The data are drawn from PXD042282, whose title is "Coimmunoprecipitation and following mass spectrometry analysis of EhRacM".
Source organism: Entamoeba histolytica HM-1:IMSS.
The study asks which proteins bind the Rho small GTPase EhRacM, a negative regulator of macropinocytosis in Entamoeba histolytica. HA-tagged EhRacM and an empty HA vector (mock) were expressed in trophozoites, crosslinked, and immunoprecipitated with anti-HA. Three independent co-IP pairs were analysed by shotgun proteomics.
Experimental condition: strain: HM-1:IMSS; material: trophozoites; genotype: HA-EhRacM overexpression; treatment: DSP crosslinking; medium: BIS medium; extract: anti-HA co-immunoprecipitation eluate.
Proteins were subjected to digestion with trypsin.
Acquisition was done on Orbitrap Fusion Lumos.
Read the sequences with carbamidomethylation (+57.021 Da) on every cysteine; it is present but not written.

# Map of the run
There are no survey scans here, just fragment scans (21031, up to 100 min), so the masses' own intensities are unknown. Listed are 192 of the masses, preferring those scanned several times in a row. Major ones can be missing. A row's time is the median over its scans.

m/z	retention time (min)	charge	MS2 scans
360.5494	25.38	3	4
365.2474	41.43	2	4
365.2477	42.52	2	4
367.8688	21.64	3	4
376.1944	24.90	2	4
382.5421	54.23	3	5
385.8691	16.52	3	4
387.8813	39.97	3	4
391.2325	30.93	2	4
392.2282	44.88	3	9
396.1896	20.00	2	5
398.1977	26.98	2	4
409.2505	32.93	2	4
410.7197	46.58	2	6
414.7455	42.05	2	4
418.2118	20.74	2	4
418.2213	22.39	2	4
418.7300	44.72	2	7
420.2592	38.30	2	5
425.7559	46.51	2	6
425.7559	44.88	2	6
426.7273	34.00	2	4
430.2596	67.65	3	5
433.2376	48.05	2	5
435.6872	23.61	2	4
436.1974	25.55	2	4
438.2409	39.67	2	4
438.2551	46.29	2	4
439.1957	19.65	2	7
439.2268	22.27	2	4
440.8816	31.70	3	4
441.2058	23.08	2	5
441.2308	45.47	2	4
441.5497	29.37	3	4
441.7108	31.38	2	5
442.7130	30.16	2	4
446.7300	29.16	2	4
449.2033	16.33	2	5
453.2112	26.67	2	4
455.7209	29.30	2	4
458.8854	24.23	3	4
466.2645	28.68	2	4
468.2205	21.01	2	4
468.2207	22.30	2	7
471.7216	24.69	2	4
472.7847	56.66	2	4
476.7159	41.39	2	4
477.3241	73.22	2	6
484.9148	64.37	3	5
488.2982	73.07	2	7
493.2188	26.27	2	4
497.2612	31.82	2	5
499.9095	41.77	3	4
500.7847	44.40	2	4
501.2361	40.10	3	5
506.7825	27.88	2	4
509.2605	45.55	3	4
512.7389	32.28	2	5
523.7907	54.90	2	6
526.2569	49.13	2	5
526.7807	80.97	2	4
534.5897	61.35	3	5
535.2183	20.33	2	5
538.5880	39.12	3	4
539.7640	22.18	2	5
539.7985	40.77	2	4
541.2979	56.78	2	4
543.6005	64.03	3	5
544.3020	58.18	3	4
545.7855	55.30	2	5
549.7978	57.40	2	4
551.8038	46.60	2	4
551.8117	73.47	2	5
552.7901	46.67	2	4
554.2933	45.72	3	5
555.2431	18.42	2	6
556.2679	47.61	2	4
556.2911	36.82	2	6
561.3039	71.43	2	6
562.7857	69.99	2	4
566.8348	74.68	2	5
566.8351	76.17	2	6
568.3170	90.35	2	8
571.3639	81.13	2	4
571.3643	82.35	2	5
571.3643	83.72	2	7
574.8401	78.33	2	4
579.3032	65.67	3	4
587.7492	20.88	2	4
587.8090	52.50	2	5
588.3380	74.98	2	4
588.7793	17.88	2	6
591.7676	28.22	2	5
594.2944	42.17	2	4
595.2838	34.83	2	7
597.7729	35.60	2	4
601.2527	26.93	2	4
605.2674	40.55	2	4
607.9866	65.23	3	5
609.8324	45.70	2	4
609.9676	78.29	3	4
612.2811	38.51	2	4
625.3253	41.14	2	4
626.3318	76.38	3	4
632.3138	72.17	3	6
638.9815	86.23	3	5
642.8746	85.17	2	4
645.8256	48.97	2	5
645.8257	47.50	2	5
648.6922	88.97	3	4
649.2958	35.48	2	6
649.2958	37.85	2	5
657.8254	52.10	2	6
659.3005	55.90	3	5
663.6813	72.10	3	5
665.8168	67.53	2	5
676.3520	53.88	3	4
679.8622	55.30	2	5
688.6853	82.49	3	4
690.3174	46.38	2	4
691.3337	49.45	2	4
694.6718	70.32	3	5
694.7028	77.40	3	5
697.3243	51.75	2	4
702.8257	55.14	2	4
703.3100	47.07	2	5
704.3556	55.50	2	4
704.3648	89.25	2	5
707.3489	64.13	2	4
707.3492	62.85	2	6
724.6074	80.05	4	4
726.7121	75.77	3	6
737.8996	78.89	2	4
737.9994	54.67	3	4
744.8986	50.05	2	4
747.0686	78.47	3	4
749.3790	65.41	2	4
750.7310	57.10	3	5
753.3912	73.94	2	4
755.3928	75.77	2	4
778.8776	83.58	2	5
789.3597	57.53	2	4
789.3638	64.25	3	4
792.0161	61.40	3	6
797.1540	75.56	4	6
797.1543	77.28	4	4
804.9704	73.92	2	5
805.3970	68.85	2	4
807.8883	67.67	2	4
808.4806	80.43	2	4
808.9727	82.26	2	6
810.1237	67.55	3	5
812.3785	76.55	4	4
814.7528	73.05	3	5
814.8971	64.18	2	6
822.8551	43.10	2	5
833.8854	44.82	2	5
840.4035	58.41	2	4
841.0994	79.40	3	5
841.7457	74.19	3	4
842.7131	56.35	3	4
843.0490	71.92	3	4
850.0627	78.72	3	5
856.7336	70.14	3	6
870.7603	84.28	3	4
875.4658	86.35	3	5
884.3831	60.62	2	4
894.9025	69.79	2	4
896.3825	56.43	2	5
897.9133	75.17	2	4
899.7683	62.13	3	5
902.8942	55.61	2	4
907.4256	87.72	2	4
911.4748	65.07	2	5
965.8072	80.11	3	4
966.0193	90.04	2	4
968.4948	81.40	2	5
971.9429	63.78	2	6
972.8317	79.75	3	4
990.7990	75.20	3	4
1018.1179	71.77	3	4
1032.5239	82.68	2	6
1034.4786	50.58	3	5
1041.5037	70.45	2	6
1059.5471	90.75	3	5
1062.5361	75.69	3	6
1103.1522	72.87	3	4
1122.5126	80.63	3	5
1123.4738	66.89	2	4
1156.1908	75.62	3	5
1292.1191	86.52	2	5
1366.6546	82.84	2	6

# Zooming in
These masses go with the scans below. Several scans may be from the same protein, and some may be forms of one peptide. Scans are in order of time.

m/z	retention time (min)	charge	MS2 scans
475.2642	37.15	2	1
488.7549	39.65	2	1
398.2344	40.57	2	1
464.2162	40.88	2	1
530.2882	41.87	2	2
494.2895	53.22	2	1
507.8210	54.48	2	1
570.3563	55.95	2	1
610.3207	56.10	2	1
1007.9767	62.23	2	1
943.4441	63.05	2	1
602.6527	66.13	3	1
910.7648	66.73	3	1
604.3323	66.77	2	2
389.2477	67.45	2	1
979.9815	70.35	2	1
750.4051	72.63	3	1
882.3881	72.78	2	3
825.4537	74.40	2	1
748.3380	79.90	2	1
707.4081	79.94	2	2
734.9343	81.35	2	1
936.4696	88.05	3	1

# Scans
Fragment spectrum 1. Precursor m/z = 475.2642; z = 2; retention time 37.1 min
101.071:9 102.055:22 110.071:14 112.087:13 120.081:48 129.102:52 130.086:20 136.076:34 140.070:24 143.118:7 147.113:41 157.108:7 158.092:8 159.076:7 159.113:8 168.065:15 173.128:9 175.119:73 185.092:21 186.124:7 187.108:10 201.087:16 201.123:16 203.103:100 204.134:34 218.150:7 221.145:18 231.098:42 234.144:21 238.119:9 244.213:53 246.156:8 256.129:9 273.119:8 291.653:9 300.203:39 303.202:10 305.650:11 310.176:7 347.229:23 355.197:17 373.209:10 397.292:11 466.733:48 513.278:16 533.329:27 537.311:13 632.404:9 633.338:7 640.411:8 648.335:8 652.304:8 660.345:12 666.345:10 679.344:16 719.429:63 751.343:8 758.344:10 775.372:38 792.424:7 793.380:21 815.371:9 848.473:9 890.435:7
Call: TESVSVLSK, 0.99
Fragment ions:
* 147.113 = y1
* 234.144 = y2
* 347.229 = y3
* 533.329 = y5
* 632.404 = y6
* 719.429 = y7
* 848.473 = y8
* 231.098 = b2
* 129.102 = y1-H2O
* 130.086 = y1-NH3
* 203.103 = a2
* 373.209 = internal SVSV
* 102.055 = E immonium
Probable second peptide in the scan: RGEGIFDR, 2+, precursor 475.25. Ions: y1 175.119, b5 513.278, b6 660.345, b7 775.372, y7 793.380

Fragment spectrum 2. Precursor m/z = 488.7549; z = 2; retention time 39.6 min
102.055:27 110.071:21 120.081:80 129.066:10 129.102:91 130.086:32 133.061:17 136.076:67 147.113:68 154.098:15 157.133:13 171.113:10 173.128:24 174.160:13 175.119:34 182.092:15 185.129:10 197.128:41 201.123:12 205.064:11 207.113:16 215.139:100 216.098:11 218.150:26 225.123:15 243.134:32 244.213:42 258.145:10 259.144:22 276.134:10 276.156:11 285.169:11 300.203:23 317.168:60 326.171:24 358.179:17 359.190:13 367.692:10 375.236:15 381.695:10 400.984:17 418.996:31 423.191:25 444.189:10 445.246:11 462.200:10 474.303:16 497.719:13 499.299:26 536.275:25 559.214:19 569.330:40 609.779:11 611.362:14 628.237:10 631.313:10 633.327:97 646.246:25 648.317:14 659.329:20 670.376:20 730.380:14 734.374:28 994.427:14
Call: ELTPLM(ox)EK, 0.99
Fragment ions:
* 147.113 = y1
* 276.156 = y2
* 423.191 = y3
* 536.275 = y4
* 633.327 = y5
* 317.168 = y5^2+
* 734.374 = y6
* 367.692 = y6^2+
* 243.134 = b2
* 129.102 = y1-H2O
* 130.086 = y1-NH3
* 258.145 = y2-H2O
* 359.190 = y3-CH4SO
* 569.330 = y5-CH4SO
* 285.169 = y5-CH4SO^2+
* 670.376 = y6-CH4SO
* 225.123 = b2-H2O
* 326.171 = b3-H2O
* 102.055 = a1
* 215.139 = a2
* 358.179 = internal PLM(ox)

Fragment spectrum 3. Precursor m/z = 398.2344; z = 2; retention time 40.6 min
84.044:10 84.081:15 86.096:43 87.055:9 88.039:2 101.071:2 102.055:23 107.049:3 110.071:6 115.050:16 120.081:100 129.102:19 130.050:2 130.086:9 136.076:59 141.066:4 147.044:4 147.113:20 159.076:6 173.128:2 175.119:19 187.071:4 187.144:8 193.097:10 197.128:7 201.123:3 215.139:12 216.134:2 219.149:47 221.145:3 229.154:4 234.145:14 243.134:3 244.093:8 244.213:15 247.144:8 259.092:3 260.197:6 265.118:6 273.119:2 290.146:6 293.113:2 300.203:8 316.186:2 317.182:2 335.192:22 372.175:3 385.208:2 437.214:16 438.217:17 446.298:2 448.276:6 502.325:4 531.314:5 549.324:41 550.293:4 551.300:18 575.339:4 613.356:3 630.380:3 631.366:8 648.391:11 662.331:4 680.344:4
Call: FVTLTSK, 0.99
Fragment ions:
* 147.113 = y1
* 234.145 = y2
* 335.192 = y3
* 448.276 = y4
* 549.324 = y5
* 648.391 = y6
* 247.144 = b2
* 129.102 = y1-H2O
* 130.086 = y1-NH3
* 216.134 = y2-H2O
* 317.182 = y3-H2O
* 531.314 = y5-H2O
* 630.380 = y6-H2O
* 631.366 = y6-NH3
* 316.186 = y6-NH3^2+
* 219.149 = a2
* 173.128 = internal VT-CO
* 187.144 = internal TL-CO
* 197.128 = internal TL-H2O
* 201.123 = internal VT
* 215.139 = internal TL
* 84.081 = K-NH3 immonium
* 86.096 = L/I immonium
* 120.081 = F immonium

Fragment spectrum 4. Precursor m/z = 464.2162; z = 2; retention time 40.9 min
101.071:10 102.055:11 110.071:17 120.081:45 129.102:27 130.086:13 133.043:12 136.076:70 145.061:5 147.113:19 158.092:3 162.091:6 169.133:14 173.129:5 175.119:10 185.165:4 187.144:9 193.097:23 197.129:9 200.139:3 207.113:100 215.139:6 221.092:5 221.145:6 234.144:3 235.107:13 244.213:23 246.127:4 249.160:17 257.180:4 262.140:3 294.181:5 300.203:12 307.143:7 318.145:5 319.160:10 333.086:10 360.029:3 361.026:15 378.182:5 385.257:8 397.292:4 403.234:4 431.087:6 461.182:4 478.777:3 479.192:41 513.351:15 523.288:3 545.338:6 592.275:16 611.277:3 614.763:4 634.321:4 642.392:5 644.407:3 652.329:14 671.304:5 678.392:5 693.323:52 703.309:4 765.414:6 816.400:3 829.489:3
Call: SFTICGDK, 0.99
Fragment ions:
* 147.113 = y1
* 262.140 = y2
* 319.160 = y3
* 479.192 = y4
* 592.275 = y5
* 693.323 = y6
* 235.107 = b2
* 129.102 = y1-H2O
* 130.086 = y1-NH3
* 461.182 = y4-H2O
* 318.145 = b3-H2O
* 207.113 = a2
* 187.144 = internal TI-CO
* 197.129 = internal TI-H2O
* 215.139 = internal TI
* 333.086 = internal CGD
* 120.081 = F immonium
* 133.043 = C(cam) immonium

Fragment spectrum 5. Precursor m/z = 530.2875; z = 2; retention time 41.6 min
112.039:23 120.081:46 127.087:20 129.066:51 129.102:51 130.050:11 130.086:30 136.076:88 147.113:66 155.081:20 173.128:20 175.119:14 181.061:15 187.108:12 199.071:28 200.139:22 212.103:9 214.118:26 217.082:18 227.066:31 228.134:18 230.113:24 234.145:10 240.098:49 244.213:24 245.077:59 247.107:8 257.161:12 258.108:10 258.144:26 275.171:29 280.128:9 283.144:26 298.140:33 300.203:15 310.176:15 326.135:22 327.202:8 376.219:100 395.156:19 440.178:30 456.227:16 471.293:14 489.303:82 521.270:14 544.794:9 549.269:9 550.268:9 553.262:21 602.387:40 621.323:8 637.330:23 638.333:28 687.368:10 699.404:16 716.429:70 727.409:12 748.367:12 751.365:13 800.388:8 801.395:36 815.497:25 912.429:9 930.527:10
Call: EDVNIITQK, 0.99
Fragment ions:
* 147.113 = y1
* 275.171 = y2
* 376.219 = y3
* 489.303 = y4
* 602.387 = y5
* 716.429 = y6
* 815.497 = y7
* 930.527 = y8
* 245.077 = b2
* 129.102 = y1-H2O
* 130.086 = y1-NH3
* 257.161 = y2-H2O
* 258.144 = y2-NH3
* 471.293 = y4-H2O
* 699.404 = y6-NH3
* 227.066 = b2-H2O
* 326.135 = b3-H2O
* 440.178 = b4-H2O
* 553.262 = b5-H2O
* 217.082 = a2
* 200.139 = internal NI-CO
* 212.103 = internal TQ-H2O
* 214.118 = internal VN
* 228.134 = internal NI
* 230.113 = internal TQ
* 327.202 = internal VNI

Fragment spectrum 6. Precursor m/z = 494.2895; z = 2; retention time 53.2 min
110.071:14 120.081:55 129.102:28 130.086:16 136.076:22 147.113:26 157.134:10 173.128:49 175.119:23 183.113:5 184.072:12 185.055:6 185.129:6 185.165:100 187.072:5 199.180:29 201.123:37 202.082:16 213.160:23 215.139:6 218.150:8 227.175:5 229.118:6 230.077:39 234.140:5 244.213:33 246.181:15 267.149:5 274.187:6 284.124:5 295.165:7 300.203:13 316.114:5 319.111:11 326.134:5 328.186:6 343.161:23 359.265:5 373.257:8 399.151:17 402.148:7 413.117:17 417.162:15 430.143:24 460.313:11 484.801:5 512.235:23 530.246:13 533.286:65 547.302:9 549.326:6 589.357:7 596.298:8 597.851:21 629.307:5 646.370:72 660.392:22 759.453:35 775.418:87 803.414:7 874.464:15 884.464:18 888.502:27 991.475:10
Call: VLDAETLVK, 0.99
Fragment ions:
* 147.113 = y1
* 246.181 = y2
* 359.265 = y3
* 460.313 = y4
* 589.357 = y5
* 660.392 = y6
* 775.418 = y7
* 888.502 = y8
* 213.160 = b2
* 328.186 = b3
* 629.307 = b6
* 129.102 = y1-H2O
* 130.086 = y1-NH3
* 185.165 = a2
* 316.114 = internal DAE
* 417.162 = internal DAET

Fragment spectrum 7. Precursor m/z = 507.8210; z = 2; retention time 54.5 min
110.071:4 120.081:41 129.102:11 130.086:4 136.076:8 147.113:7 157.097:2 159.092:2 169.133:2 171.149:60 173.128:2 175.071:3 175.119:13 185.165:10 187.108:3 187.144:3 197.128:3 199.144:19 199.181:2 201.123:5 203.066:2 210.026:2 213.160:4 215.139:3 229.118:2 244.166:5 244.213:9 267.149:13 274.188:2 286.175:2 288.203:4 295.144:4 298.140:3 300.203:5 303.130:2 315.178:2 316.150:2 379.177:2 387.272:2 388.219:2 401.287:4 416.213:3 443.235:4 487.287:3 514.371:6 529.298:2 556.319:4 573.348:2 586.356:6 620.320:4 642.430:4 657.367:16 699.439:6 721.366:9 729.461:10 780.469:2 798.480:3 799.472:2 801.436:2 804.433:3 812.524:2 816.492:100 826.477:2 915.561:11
Call: VVSSQLLLR, 0.99
Fragment ions:
* 175.119 = y1
* 288.203 = y2
* 401.287 = y3
* 514.371 = y4
* 642.430 = y5
* 729.461 = y6
* 816.492 = y7
* 915.561 = y8
* 199.144 = b2
* 286.175 = b3
* 798.480 = y7-H2O
* 799.472 = y7-NH3
* 171.149 = a2
* 175.071 = internal SS
* 187.108 = internal VS
* 303.130 = internal SSQ
* 416.213 = internal SSQL

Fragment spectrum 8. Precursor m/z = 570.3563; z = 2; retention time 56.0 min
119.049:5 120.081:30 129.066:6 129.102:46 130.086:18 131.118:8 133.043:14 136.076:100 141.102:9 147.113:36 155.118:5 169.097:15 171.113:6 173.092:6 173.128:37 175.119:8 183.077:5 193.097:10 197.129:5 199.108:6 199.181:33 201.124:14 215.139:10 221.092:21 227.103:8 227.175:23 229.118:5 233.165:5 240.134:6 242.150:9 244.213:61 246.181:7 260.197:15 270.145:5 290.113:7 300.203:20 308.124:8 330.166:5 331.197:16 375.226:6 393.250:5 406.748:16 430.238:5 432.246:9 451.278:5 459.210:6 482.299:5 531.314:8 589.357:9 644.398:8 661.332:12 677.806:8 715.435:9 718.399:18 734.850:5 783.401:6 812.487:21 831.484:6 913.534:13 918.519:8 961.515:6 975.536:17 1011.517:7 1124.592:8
Call: IITPAIVTPSK, 0.99
Fragment ions:
* 147.113 = y1
* 331.197 = y3
* 432.246 = y4
* 531.314 = y5
* 644.398 = y6
* 715.435 = y7
* 812.487 = y8
* 406.748 = y8^2+
* 913.534 = y9
* 227.175 = b2
* 129.102 = y1-H2O
* 130.086 = y1-NH3
* 199.181 = a2
* 270.145 = internal TPA
* 482.299 = internal PAIVT

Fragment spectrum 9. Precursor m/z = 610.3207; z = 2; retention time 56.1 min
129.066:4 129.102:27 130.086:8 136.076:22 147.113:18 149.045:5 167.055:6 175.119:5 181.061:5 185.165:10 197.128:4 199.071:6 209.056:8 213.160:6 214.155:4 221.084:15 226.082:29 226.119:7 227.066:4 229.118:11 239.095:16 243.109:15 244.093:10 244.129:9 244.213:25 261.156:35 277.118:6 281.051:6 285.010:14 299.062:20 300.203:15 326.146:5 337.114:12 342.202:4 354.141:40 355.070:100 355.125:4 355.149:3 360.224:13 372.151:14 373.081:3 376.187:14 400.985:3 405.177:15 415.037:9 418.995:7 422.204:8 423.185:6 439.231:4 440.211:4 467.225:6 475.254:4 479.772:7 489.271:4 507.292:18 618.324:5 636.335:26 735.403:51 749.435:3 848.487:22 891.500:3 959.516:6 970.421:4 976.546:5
Call: ENQIVEFVNK, 0.99
Fragment ions:
* 147.113 = y1
* 261.156 = y2
* 360.224 = y3
* 507.292 = y4
* 636.335 = y5
* 735.403 = y6
* 848.487 = y7
* 976.546 = y8
* 244.093 = b2
* 372.151 = b3
* 129.102 = y1-H2O
* 130.086 = y1-NH3
* 244.129 = y2-NH3
* 618.324 = y5-H2O
* 959.516 = y8-NH3
* 479.772 = y8-H2O^2+
* 226.082 = b2-H2O
* 227.066 = b2-NH3
* 354.141 = b3-H2O
* 355.125 = b3-NH3
* 467.225 = b4-H2O
* 185.165 = internal IV-CO
* 213.160 = internal IV
* 229.118 = internal VE
* 243.109 = internal NQ
* 277.118 = internal EF
* 342.202 = internal IVE
* 376.187 = internal VEF
* 475.254 = internal VEFV
* 489.271 = internal IVEF

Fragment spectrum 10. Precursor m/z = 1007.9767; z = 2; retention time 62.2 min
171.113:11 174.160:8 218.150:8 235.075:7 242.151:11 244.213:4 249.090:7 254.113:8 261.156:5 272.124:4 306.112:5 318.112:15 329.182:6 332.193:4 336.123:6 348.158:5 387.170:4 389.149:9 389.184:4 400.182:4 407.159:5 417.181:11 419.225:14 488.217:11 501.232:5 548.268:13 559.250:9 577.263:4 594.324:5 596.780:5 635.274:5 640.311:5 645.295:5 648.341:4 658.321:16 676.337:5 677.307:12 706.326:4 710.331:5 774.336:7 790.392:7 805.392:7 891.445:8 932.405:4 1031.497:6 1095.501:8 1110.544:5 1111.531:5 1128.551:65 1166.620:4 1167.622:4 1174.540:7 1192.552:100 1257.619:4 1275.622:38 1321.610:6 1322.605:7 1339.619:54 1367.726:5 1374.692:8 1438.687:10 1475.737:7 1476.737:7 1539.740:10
Call: GLASM(ox)TVFPGM(ox)TLEESANK, 0.99
Fragment ions:
* 261.156 = y2
* 332.193 = y3
* 419.225 = y4
* 548.268 = y5
* 677.307 = y6
* 790.392 = y7
* 891.445 = y8
* 1095.501 = y10
* 1192.552 = y11
* 596.780 = y11^2+
* 1339.619 = y12
* 1438.687 = y13
* 1539.740 = y14
* 171.113 = b2
* 242.151 = b3
* 329.182 = b4
* 577.263 = b6
* 676.337 = b7
* 1031.497 = y10-CH4SO
* 1128.551 = y11-CH4SO
* 1174.540 = y11-H2O
* 1275.622 = y12-CH4SO
* 1321.610 = y12-H2O
* 1322.605 = y12-NH3
* 1374.692 = y13-CH4SO
* 1475.737 = y14-CH4SO
* 559.250 = b6-H2O
* 658.321 = b7-H2O
* 805.392 = b8-H2O
* 648.341 = a7
* 235.075 = internal SM(ox)
* 249.090 = internal M(ox)T
* 306.112 = internal ASM(ox)
* 318.112 = internal SM(ox)T-H2O
* 336.123 = internal SM(ox)T
* 348.158 = internal M(ox)TV
* 407.159 = internal ASM(ox)T
* 645.295 = internal PGM(ox)TLE
* 1476.737 = y14-CH4SO iso1

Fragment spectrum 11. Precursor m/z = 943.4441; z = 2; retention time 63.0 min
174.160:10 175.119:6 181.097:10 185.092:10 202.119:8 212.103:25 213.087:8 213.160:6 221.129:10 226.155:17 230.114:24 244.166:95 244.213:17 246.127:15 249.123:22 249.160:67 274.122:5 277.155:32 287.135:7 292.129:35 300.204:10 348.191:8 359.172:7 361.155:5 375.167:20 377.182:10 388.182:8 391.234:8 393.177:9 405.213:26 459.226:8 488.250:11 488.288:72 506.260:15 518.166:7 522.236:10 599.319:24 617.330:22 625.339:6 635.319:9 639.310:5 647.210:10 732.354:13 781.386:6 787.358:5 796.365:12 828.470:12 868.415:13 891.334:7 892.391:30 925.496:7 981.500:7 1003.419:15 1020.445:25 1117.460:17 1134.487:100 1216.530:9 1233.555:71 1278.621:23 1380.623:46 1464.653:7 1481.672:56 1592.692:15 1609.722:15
Call: IYQTFVNQCDEPFPK, 0.99
Fragment ions:
* 244.166 = y2
* 391.234 = y3
* 488.288 = y4
* 617.330 = y5
* 732.354 = y6
* 892.391 = y7
* 1020.445 = y8
* 1134.487 = y9
* 1233.555 = y10
* 1380.623 = y11
* 1481.672 = y12
* 1609.722 = y13
* 277.155 = b2
* 405.213 = b3
* 506.260 = b4
* 226.155 = y2-H2O
* 599.319 = y5-H2O
* 1003.419 = y8-NH3
* 1117.460 = y9-NH3
* 1216.530 = y10-NH3
* 1464.653 = y12-NH3
* 1592.692 = y13-NH3
* 796.365 = y13-H2O^2+
* 388.182 = b3-NH3
* 488.250 = b4-H2O
* 635.319 = b5-H2O
* 249.160 = a2
* 202.119 = internal QT-CO
* 212.103 = internal QT-H2O
* 221.129 = internal TF-CO
* 230.114 = internal QT
* 249.123 = internal TF
* 292.129 = internal YQ
* 348.191 = internal TFV
* 359.172 = internal QTF-H2O
* 375.167 = internal YQT-H2O
* 377.182 = internal QTF
* 393.177 = internal YQT
* 518.166 = internal NQCD

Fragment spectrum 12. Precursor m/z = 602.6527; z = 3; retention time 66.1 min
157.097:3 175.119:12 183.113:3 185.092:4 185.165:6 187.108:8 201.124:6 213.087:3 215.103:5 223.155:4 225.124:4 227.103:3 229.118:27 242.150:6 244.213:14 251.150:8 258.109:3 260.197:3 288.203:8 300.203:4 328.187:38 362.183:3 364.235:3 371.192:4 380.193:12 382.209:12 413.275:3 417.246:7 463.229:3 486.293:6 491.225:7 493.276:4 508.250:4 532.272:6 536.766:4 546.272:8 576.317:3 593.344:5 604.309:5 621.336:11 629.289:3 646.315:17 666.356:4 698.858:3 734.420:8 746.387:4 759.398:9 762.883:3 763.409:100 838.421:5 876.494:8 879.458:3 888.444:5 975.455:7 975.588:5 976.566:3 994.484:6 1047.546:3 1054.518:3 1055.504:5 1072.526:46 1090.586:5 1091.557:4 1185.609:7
Call: IQELHLPSELNDELR, 0.98
Fragment ions:
* 175.119 = y1
* 288.203 = y2
* 417.246 = y3
* 532.272 = y4
* 646.315 = y5
* 759.398 = y6
* 888.444 = y7
* 1072.526 = y9
* 536.766 = y9^2+
* 1185.609 = y10
* 242.150 = b2
* 371.192 = b3
* 621.336 = b5
* 734.420 = b6
* 1047.546 = b9
* 629.289 = y5-NH3
* 1054.518 = y9-H2O
* 1055.504 = y9-NH3
* 838.421 = y14-NH3^2+
* 225.124 = b2-NH3
* 604.309 = b5-NH3
* 593.344 = a5
* 362.183 = internal ELH-H2O
* 364.235 = internal LHL
* 380.193 = internal ELH
* 493.276 = internal ELHL
* 508.250 = internal QELH

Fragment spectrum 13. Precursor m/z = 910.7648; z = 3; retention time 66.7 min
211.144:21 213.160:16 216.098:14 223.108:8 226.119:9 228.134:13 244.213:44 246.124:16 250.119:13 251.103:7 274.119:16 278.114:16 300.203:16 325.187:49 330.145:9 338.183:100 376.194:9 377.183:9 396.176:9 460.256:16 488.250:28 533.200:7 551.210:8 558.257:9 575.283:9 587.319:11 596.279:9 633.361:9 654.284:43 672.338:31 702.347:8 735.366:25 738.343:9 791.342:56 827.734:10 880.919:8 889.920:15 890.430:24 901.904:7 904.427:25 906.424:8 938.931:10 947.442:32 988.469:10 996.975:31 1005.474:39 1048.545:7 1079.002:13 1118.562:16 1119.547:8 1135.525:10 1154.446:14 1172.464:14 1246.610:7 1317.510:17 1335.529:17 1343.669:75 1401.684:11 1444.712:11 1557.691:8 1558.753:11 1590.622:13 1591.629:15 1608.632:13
Call: YSPLNYVN(deam)GYNTPQLTIHGGSDYR, 0.95
Fragment ions:
* 338.183 = y2
* 654.284 = y6
* 791.342 = y7
* 396.176 = y7^2+
* 904.427 = y8
* 1005.474 = y9
* 1118.562 = y10
* 1246.610 = y11
* 1343.669 = y12
* 672.338 = y12^2+
* 1444.712 = y13
* 1558.753 = y14
* 889.920 = y16^2+
* 947.442 = y17^2+
* 996.975 = y18^2+
* 1135.525 = y20^2+
* 251.103 = b2
* 575.283 = b5
* 738.343 = b6
* 880.919 = y16-H2O^2+
* 938.931 = y17-NH3^2+
* 988.469 = y18-NH3^2+
* 330.145 = b3-H2O
* 558.257 = b5-NH3
* 223.108 = a2
* 211.144 = internal PL
* 216.098 = internal NT
* 226.119 = internal PQ
* 228.134 = internal LN
* 250.119 = internal NY-CO
* 278.114 = internal NY
* 325.187 = internal PLN
* 377.183 = internal NYV
* 488.250 = internal PLNY
* 587.319 = internal PLNYV
* 702.347 = internal PLNYVN(deam)
* 890.430 = y16^2+ iso1

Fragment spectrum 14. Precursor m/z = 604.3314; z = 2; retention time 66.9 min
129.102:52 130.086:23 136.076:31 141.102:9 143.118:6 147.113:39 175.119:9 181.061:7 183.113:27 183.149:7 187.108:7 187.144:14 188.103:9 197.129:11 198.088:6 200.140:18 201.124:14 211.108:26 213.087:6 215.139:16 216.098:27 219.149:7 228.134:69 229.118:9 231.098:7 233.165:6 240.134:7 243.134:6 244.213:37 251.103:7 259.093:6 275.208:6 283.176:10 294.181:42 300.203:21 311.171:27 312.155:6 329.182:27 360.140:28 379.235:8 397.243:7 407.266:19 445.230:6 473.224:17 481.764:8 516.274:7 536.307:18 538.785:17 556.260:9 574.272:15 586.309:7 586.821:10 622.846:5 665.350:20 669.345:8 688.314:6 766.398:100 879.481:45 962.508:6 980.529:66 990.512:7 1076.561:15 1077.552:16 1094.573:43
Call: INTLTEEIFK, 0.99
Fragment ions:
* 147.113 = y1
* 294.181 = y2
* 407.266 = y3
* 536.307 = y4
* 665.350 = y5
* 766.398 = y6
* 879.481 = y7
* 980.529 = y8
* 1094.573 = y9
* 228.134 = b2
* 329.182 = b3
* 129.102 = y1-H2O
* 130.086 = y1-NH3
* 481.764 = y8-H2O^2+
* 1076.561 = y9-H2O
* 1077.552 = y9-NH3
* 538.785 = y9-H2O^2+
* 211.108 = b2-NH3
* 311.171 = b3-H2O
* 312.155 = b3-NH3
* 200.140 = a2
* 187.144 = internal TL-CO
* 188.103 = internal NT-CO
* 197.129 = internal TL-H2O
* 198.088 = internal NT-H2O
* 213.087 = internal TE-H2O
* 215.139 = internal TL
* 216.098 = internal NT
* 231.098 = internal TE
* 243.134 = internal EI
* 259.093 = internal EE
* 360.140 = internal TEE
* 445.230 = internal TLTE
* 473.224 = internal LTEE

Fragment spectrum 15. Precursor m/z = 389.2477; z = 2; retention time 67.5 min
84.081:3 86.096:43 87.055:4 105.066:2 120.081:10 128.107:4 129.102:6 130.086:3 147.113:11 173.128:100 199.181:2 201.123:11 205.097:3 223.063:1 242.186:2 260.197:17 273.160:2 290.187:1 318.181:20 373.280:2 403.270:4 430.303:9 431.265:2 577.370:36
Call: SIFGIIK, 0.70; or SIFGILK, 0.30
I/L variants: identical fragment masses.
Fragment ions (best match):
* 147.113 = y1
* 260.197 = y2
* 373.280 = y3
* 430.303 = y4
* 577.370 = y5
* 201.123 = b2
* 129.102 = y1-H2O
* 130.086 = y1-NH3
* 242.186 = y2-H2O
* 173.128 = a2
* 205.097 = internal FG
* 318.181 = internal IFG
* 431.265 = internal IFGI
* 84.081 = K-NH3 immonium
* 86.096 = L/I immonium
* 120.081 = F immonium

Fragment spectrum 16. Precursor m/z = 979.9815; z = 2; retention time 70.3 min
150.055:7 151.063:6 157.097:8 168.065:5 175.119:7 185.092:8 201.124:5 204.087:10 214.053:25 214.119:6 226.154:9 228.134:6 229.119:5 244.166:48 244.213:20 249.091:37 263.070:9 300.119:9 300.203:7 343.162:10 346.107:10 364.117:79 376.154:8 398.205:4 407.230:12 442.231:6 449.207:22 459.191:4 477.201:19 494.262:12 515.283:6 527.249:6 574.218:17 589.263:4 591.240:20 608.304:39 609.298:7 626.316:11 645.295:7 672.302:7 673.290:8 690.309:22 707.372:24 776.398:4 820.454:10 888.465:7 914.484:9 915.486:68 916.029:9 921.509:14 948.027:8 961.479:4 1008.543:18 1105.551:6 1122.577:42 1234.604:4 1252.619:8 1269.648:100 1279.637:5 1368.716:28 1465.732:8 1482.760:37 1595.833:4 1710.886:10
Call: TM(ox)DLNVFNSTIVNSYPK, 0.99
Fragment ions:
* 244.166 = y2
* 407.230 = y3
* 494.262 = y4
* 608.304 = y5
* 707.372 = y6
* 820.454 = y7
* 921.509 = y8
* 1008.543 = y9
* 1122.577 = y10
* 1269.648 = y11
* 1368.716 = y12
* 1482.760 = y13
* 1595.833 = y14
* 1710.886 = y15
* 249.091 = b2
* 364.117 = b3
* 477.201 = b4
* 591.240 = b5
* 690.309 = b6
* 226.154 = y2-H2O
* 1105.551 = y10-NH3
* 1252.619 = y11-NH3
* 626.316 = y11-H2O^2+
* 1465.732 = y13-NH3
* 185.092 = b2-CH4SO
* 300.119 = b3-CH4SO
* 346.107 = b3-H2O
* 459.191 = b4-H2O
* 527.249 = b5-CH4SO
* 574.218 = b5-NH3
* 672.302 = b6-H2O
* 673.290 = b6-NH3
* 449.207 = a4
* 201.124 = internal DL-CO
* 214.119 = internal NV
* 228.134 = internal LN
* 229.119 = internal DL
* 263.070 = internal M(ox)D
* 343.162 = internal DLN
* 376.154 = internal M(ox)DL
* 442.231 = internal DLNV

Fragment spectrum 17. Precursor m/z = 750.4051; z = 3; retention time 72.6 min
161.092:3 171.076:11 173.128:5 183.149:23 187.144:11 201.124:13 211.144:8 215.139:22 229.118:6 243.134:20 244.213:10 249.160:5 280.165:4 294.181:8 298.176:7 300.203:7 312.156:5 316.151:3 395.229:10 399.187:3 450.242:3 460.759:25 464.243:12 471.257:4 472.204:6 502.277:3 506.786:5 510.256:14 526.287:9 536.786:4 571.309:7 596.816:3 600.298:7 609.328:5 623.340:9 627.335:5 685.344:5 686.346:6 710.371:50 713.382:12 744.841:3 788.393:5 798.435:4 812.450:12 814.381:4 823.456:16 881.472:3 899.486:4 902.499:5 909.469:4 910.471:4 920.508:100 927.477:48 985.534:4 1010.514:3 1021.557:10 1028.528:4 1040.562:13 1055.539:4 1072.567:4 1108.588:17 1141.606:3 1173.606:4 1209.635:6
Call: IENDKIVDITSTPISIDTFK, 0.99
Fragment ions:
* 294.181 = y2
* 395.229 = y3
* 510.256 = y4
* 623.340 = y5
* 710.371 = y6
* 823.456 = y7
* 920.508 = y8
* 460.759 = y8^2+
* 1021.557 = y9
* 1108.588 = y10
* 1209.635 = y11
* 243.134 = b2
* 472.204 = b4
* 600.298 = b5
* 713.382 = b6
* 812.450 = b7
* 927.477 = b8
* 464.243 = b8^2+
* 1040.562 = b9
* 1141.606 = b10
* 571.309 = b10^2+
* 902.499 = y8-H2O
* 502.277 = y9-H2O^2+
* 909.469 = b8-H2O
* 215.139 = a2
* 899.486 = a8
* 173.128 = internal IS-CO
* 183.149 = internal PI-CO
* 201.124 = internal IS
* 211.144 = internal PI
* 229.118 = internal DI
* 280.165 = internal PIS-H2O
* 298.176 = internal PIS
* 316.151 = internal SID
* 471.257 = internal NDKI
* 526.287 = internal PISID
* 627.335 = internal PISIDT
* 910.471 = b8-H2O iso1

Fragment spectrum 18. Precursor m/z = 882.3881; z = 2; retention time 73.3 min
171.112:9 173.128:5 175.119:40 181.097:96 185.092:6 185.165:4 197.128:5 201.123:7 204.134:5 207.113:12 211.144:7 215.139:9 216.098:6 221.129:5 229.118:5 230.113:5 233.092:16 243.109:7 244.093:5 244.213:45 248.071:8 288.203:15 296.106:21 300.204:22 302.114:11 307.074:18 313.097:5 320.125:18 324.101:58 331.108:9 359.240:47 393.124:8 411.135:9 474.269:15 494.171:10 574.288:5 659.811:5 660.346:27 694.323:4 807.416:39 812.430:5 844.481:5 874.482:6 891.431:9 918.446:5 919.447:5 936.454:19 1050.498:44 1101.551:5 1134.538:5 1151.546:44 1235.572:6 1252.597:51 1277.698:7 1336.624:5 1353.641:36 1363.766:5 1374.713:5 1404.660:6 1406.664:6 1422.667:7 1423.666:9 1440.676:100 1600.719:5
Call: YCSTTTNEFWDALR, 0.99
Fragment ions:
* 175.119 = y1
* 288.203 = y2
* 359.240 = y3
* 474.269 = y4
* 660.346 = y5
* 807.416 = y6
* 936.454 = y7
* 1050.498 = y8
* 1151.546 = y9
* 1252.597 = y10
* 1353.641 = y11
* 1440.676 = y12
* 1600.719 = y13
* 324.101 = b2
* 411.135 = b3
* 918.446 = y7-H2O
* 1235.572 = y10-NH3
* 1336.624 = y11-NH3
* 1422.667 = y12-H2O
* 393.124 = b3-H2O
* 494.171 = b4-H2O
* 296.106 = a2
* 216.098 = internal TN
* 244.093 = internal NE
* 248.071 = internal CS
* 302.114 = internal WD
* 919.447 = y7-H2O iso1
* 1423.666 = y12-H2O iso1

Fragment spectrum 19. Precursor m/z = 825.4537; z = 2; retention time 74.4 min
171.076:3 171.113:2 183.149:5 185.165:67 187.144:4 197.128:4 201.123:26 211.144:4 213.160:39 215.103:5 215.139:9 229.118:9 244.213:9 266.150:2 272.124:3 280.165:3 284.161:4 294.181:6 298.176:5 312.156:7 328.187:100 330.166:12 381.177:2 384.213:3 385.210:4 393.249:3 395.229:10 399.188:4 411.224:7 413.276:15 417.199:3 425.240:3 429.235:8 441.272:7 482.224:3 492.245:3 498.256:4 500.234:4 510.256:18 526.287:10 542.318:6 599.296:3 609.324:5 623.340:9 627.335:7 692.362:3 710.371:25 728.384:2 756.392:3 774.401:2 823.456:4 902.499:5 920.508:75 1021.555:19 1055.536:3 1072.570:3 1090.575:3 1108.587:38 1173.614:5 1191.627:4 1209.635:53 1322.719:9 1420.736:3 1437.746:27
Against scan 17, this peptide measures about 599.30 Da lighter. The peaks in common include scan 17's y4, y5, y6, y7, y8, y9, y10 and y11. Shifted by that mass: that scan's b9 to 441.272 (b4 here), b10 to 542.318 (b5 here).
Call: IVDITSTPISIDTFK, 0.99
Fragment ions:
* 294.181 = y2
* 395.229 = y3
* 510.256 = y4
* 623.340 = y5
* 710.371 = y6
* 823.456 = y7
* 920.508 = y8
* 1021.555 = y9
* 1108.587 = y10
* 1209.635 = y11
* 1322.719 = y12
* 1437.746 = y13
* 213.160 = b2
* 328.187 = b3
* 441.272 = b4
* 542.318 = b5
* 492.245 = y4-H2O
* 692.362 = y6-H2O
* 902.499 = y8-H2O
* 1090.575 = y10-H2O
* 1191.627 = y11-H2O
* 185.165 = a2
* 413.276 = a4
* 183.149 = internal PI-CO
* 187.144 = internal IT-CO
* 197.128 = internal IT-H2O
* 201.123 = internal IS
* 211.144 = internal PI
* 215.103 = internal VD
* 215.139 = internal IT
* 229.118 = internal DI
* 280.165 = internal PIS-H2O
* 298.176 = internal PIS
* 312.156 = internal DIT-H2O
* 330.166 = internal DIT
* 417.199 = internal DITS
* 429.235 = internal VDIT
* 526.287 = internal PISID
* 627.335 = internal PISIDT

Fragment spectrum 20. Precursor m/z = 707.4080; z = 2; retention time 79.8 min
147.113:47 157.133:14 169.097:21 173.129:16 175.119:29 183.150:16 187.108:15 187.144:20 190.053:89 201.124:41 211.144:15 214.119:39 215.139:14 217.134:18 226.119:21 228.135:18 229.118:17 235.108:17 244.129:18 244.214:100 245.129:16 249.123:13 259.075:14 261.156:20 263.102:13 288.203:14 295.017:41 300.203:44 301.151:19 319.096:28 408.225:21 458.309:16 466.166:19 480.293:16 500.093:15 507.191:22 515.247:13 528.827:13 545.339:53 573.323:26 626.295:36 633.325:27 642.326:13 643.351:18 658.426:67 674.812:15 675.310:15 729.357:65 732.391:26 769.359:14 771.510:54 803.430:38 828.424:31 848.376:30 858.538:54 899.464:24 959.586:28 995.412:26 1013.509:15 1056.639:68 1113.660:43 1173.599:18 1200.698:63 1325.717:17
Call: VNSGPTSLLSAVLR, 0.99
Fragment ions:
* 175.119 = y1
* 288.203 = y2
* 458.309 = y4
* 545.339 = y5
* 658.426 = y6
* 771.510 = y7
* 858.538 = y8
* 959.586 = y9
* 480.293 = y9^2+
* 1056.639 = y10
* 528.827 = y10^2+
* 1113.660 = y11
* 1200.698 = y12
* 214.119 = b2
* 301.151 = b3
Probable second peptide in the scan: GKDVDFDAM(ox)INAVSSFFNK, 3+, precursor 707.67. Ions: y1 147.113, y2 261.156, y3 408.225, b5 515.247, y5 642.326, y6 729.357, y7 828.424, b8 848.376, y8 899.464, b9 995.412, y9 1013.509

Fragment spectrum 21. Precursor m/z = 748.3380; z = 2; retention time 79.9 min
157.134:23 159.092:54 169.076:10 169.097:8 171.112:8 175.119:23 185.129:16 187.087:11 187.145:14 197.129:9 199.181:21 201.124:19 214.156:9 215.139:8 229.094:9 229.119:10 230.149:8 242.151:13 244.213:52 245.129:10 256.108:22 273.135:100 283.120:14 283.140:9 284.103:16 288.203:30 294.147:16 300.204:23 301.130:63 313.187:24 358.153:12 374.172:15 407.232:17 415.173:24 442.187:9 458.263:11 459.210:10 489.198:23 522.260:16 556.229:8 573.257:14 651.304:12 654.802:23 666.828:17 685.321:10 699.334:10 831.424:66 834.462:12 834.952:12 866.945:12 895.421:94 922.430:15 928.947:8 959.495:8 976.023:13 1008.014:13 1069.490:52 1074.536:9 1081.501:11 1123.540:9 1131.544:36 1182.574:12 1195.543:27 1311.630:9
Call: NWGGWPFEDLM(ox)K, 0.99
Fragment ions:
* 294.147 = y2
* 407.232 = y3
* 522.260 = y4
* 651.304 = y5
* 895.421 = y7
* 1081.501 = y8
* 1195.543 = y10
* 301.130 = b2
* 358.153 = b3
* 415.173 = b4
* 230.149 = y2-CH4SO
* 458.263 = y4-CH4SO
* 831.424 = y7-CH4SO
* 1131.544 = y10-CH4SO
* 283.120 = b2-H2O
* 284.103 = b2-NH3
* 273.135 = a2
* 374.172 = internal PFE
* 489.198 = internal PFED
* 159.092 = W immonium

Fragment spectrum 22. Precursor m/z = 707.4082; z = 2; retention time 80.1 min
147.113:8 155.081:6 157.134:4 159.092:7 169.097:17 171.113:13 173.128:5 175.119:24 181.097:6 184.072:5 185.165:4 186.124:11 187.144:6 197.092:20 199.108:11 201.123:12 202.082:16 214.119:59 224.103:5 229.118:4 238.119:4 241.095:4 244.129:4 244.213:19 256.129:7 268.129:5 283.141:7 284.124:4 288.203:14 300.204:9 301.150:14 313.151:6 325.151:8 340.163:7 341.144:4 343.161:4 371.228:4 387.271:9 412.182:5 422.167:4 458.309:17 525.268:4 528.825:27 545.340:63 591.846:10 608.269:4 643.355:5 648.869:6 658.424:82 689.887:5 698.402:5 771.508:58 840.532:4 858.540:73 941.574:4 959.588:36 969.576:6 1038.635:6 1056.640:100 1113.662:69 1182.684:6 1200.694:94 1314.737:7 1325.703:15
The same precursor as scan 20 and at about the same time. Shared peaks include that scan's y6, y7, y8, y9, y10, y10^2+, y11 and y12.
Call: VNSGPTSLLSAVLR, 0.99
Fragment ions:
* 175.119 = y1
* 288.203 = y2
* 387.271 = y3
* 458.309 = y4
* 545.340 = y5
* 658.424 = y6
* 771.508 = y7
* 858.540 = y8
* 959.588 = y9
* 1056.640 = y10
* 528.825 = y10^2+
* 1113.662 = y11
* 1200.694 = y12
* 1314.737 = y13
* 214.119 = b2
* 301.150 = b3
* 840.532 = y8-H2O
* 941.574 = y9-H2O
* 1038.635 = y10-H2O
* 1182.684 = y12-H2O
* 591.846 = y12-H2O^2+
* 648.869 = y13-H2O^2+
* 197.092 = b2-NH3
* 283.141 = b3-H2O
* 284.124 = b3-NH3
* 340.163 = b4-H2O
* 341.144 = b4-NH3
* 186.124 = a2
* 698.402 = p-H2O^2+
* 155.081 = internal GP
* 171.113 = internal AV
* 173.128 = internal SL-CO
* 181.097 = internal PT-H2O
* 184.072 = internal NS-H2O
* 199.108 = internal PT
* 201.123 = internal SL
* 202.082 = internal NS
* 238.119 = internal GPT-H2O
* 256.129 = internal GPT
* 343.161 = internal SGPT
* 371.228 = internal LSAV

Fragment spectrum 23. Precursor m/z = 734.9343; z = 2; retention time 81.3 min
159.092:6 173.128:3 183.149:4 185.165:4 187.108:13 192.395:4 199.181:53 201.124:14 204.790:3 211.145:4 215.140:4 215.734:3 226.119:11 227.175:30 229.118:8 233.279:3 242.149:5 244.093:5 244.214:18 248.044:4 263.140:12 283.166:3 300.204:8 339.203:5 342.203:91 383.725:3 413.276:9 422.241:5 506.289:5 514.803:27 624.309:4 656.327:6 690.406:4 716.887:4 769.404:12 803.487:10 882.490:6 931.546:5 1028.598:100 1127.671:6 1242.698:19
Call: LIDVPQLTSELIK, 0.99
Fragment ions:
* 690.406 = y6
* 803.487 = y7
* 931.546 = y8
* 1028.598 = y9
* 514.803 = y9^2+
* 1127.671 = y10
* 1242.698 = y11
* 227.175 = b2
* 342.203 = b3
* 506.289 = y9-NH3^2+
* 199.181 = a2
* 201.124 = internal ID-CO
* 215.140 = internal LT
* 226.119 = internal PQ
* 229.118 = internal ID
* 242.149 = internal QL
* 339.203 = internal PQL
* 656.327 = internal PQLTSE

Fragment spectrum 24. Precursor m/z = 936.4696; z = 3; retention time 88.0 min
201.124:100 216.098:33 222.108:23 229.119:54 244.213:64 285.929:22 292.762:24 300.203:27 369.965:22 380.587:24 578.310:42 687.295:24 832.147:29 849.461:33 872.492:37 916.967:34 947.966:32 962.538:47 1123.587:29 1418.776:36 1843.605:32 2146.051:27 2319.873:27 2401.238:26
Call: EVVEENFQEEGVSQQILSALFFHK, 0.90
Fragment ions:
* 578.310 = y4
* 849.461 = y7
* 962.538 = y8
* 1418.776 = y12
* 916.967 = y16^2+
* 229.119 = b2
* 201.124 = a2
* 216.098 = internal SQ

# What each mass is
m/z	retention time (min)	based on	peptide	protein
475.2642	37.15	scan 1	TESVSVLSK	Ras GTPase-activating protein, putative (C4LV59)
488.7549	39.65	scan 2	ELTPLM(ox)EK	Ras GTPase-activating protein, putative (C4LV59)
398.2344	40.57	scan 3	FVTLTSK	Ras GTPase-activating protein, putative (C4LV59)
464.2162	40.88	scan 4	SFTICGDK	Ras GTPase-activating protein, putative (C4LV59)
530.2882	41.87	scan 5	EDVNIITQK	Dipeptidyl-peptidase, putative (A0A8U0WPM9)
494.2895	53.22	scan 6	VLDAETLVK	Dipeptidyl-peptidase, putative (A0A8U0WPM9)
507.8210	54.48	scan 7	VVSSQLLLR	Ras GTPase-activating protein, putative (C4LV59)
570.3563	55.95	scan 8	IITPAIVTPSK	Ras GTPase-activating protein, putative (C4LV59)
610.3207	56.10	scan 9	ENQIVEFVNK	Ras GTPase-activating protein, putative (C4LV59)
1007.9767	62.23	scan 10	GLASM(ox)TVFPGM(ox)TLEESANK	Dipeptidyl-peptidase, putative (A0A8U0WPM9)
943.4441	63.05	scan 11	IYQTFVNQCDEPFPK	Ras GTPase-activating protein, putative (C4LV59)
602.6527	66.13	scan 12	IQELHLPSELNDELR	Ras GTPase-activating protein, putative (C4LV59)
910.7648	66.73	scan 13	YSPLNYVN(deam)GYNTPQLTIHGGSDYR	Dipeptidyl-peptidase, putative (A0A8U0WPM9)
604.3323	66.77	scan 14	INTLTEEIFK	Ras GTPase-activating protein, putative (C4LV59)
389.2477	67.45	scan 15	SIFGIIK (I or L uncertain)	Ras GTPase-activating protein, putative (C4LV59)
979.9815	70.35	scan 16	TM(ox)DLNVFNSTIVNSYPK	Ras GTPase-activating protein, putative (C4LV59)
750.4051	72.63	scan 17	IENDKIVDITSTPISIDTFK	Dipeptidyl-peptidase, putative (A0A8U0WPM9)
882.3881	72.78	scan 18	YCSTTTNEFWDALR	Ras GTPase-activating protein, putative (C4LV59)
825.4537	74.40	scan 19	IVDITSTPISIDTFK	Dipeptidyl-peptidase, putative (A0A8U0WPM9)
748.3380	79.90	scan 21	NWGGWPFEDLM(ox)K	Dipeptidyl-peptidase, putative (A0A8U0WPM9)
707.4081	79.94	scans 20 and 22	VNSGPTSLLSAVLR	Ras GTPase-activating protein, putative (C4LV59)
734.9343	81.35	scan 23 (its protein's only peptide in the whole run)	LIDVPQLTSELIK	Uncharacterized protein (B1N3J6) (rests on one peptide)
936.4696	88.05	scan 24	EVVEENFQEEGVSQQILSALFFHK	Ras GTPase-activating protein, putative (C4LV59)

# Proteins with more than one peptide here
- Scans 1, 2, 3, 4, 7, 8, 9, 11, 12, 14, 15, 16, 18, 20, 22 and 24: 15 peptides of Ras GTPase-activating protein, putative (EHI_182780, C4LV59). These scans cover residues 34-47, 80-93, 95-102, 157-198, 220-251, 273-281, 371-380, 396-403, 435-449 and 452-477 of its 571 residues.
- Scans 5, 6, 10, 13, 17, 19 and 21: 7 peptides of Dipeptidyl-peptidase, putative (EHI_136440, A0A8U0WPM9). These scans cover residues 17-25, 99-118, 128-146, 346-354, 492-503 and 586-609 of its 665 residues.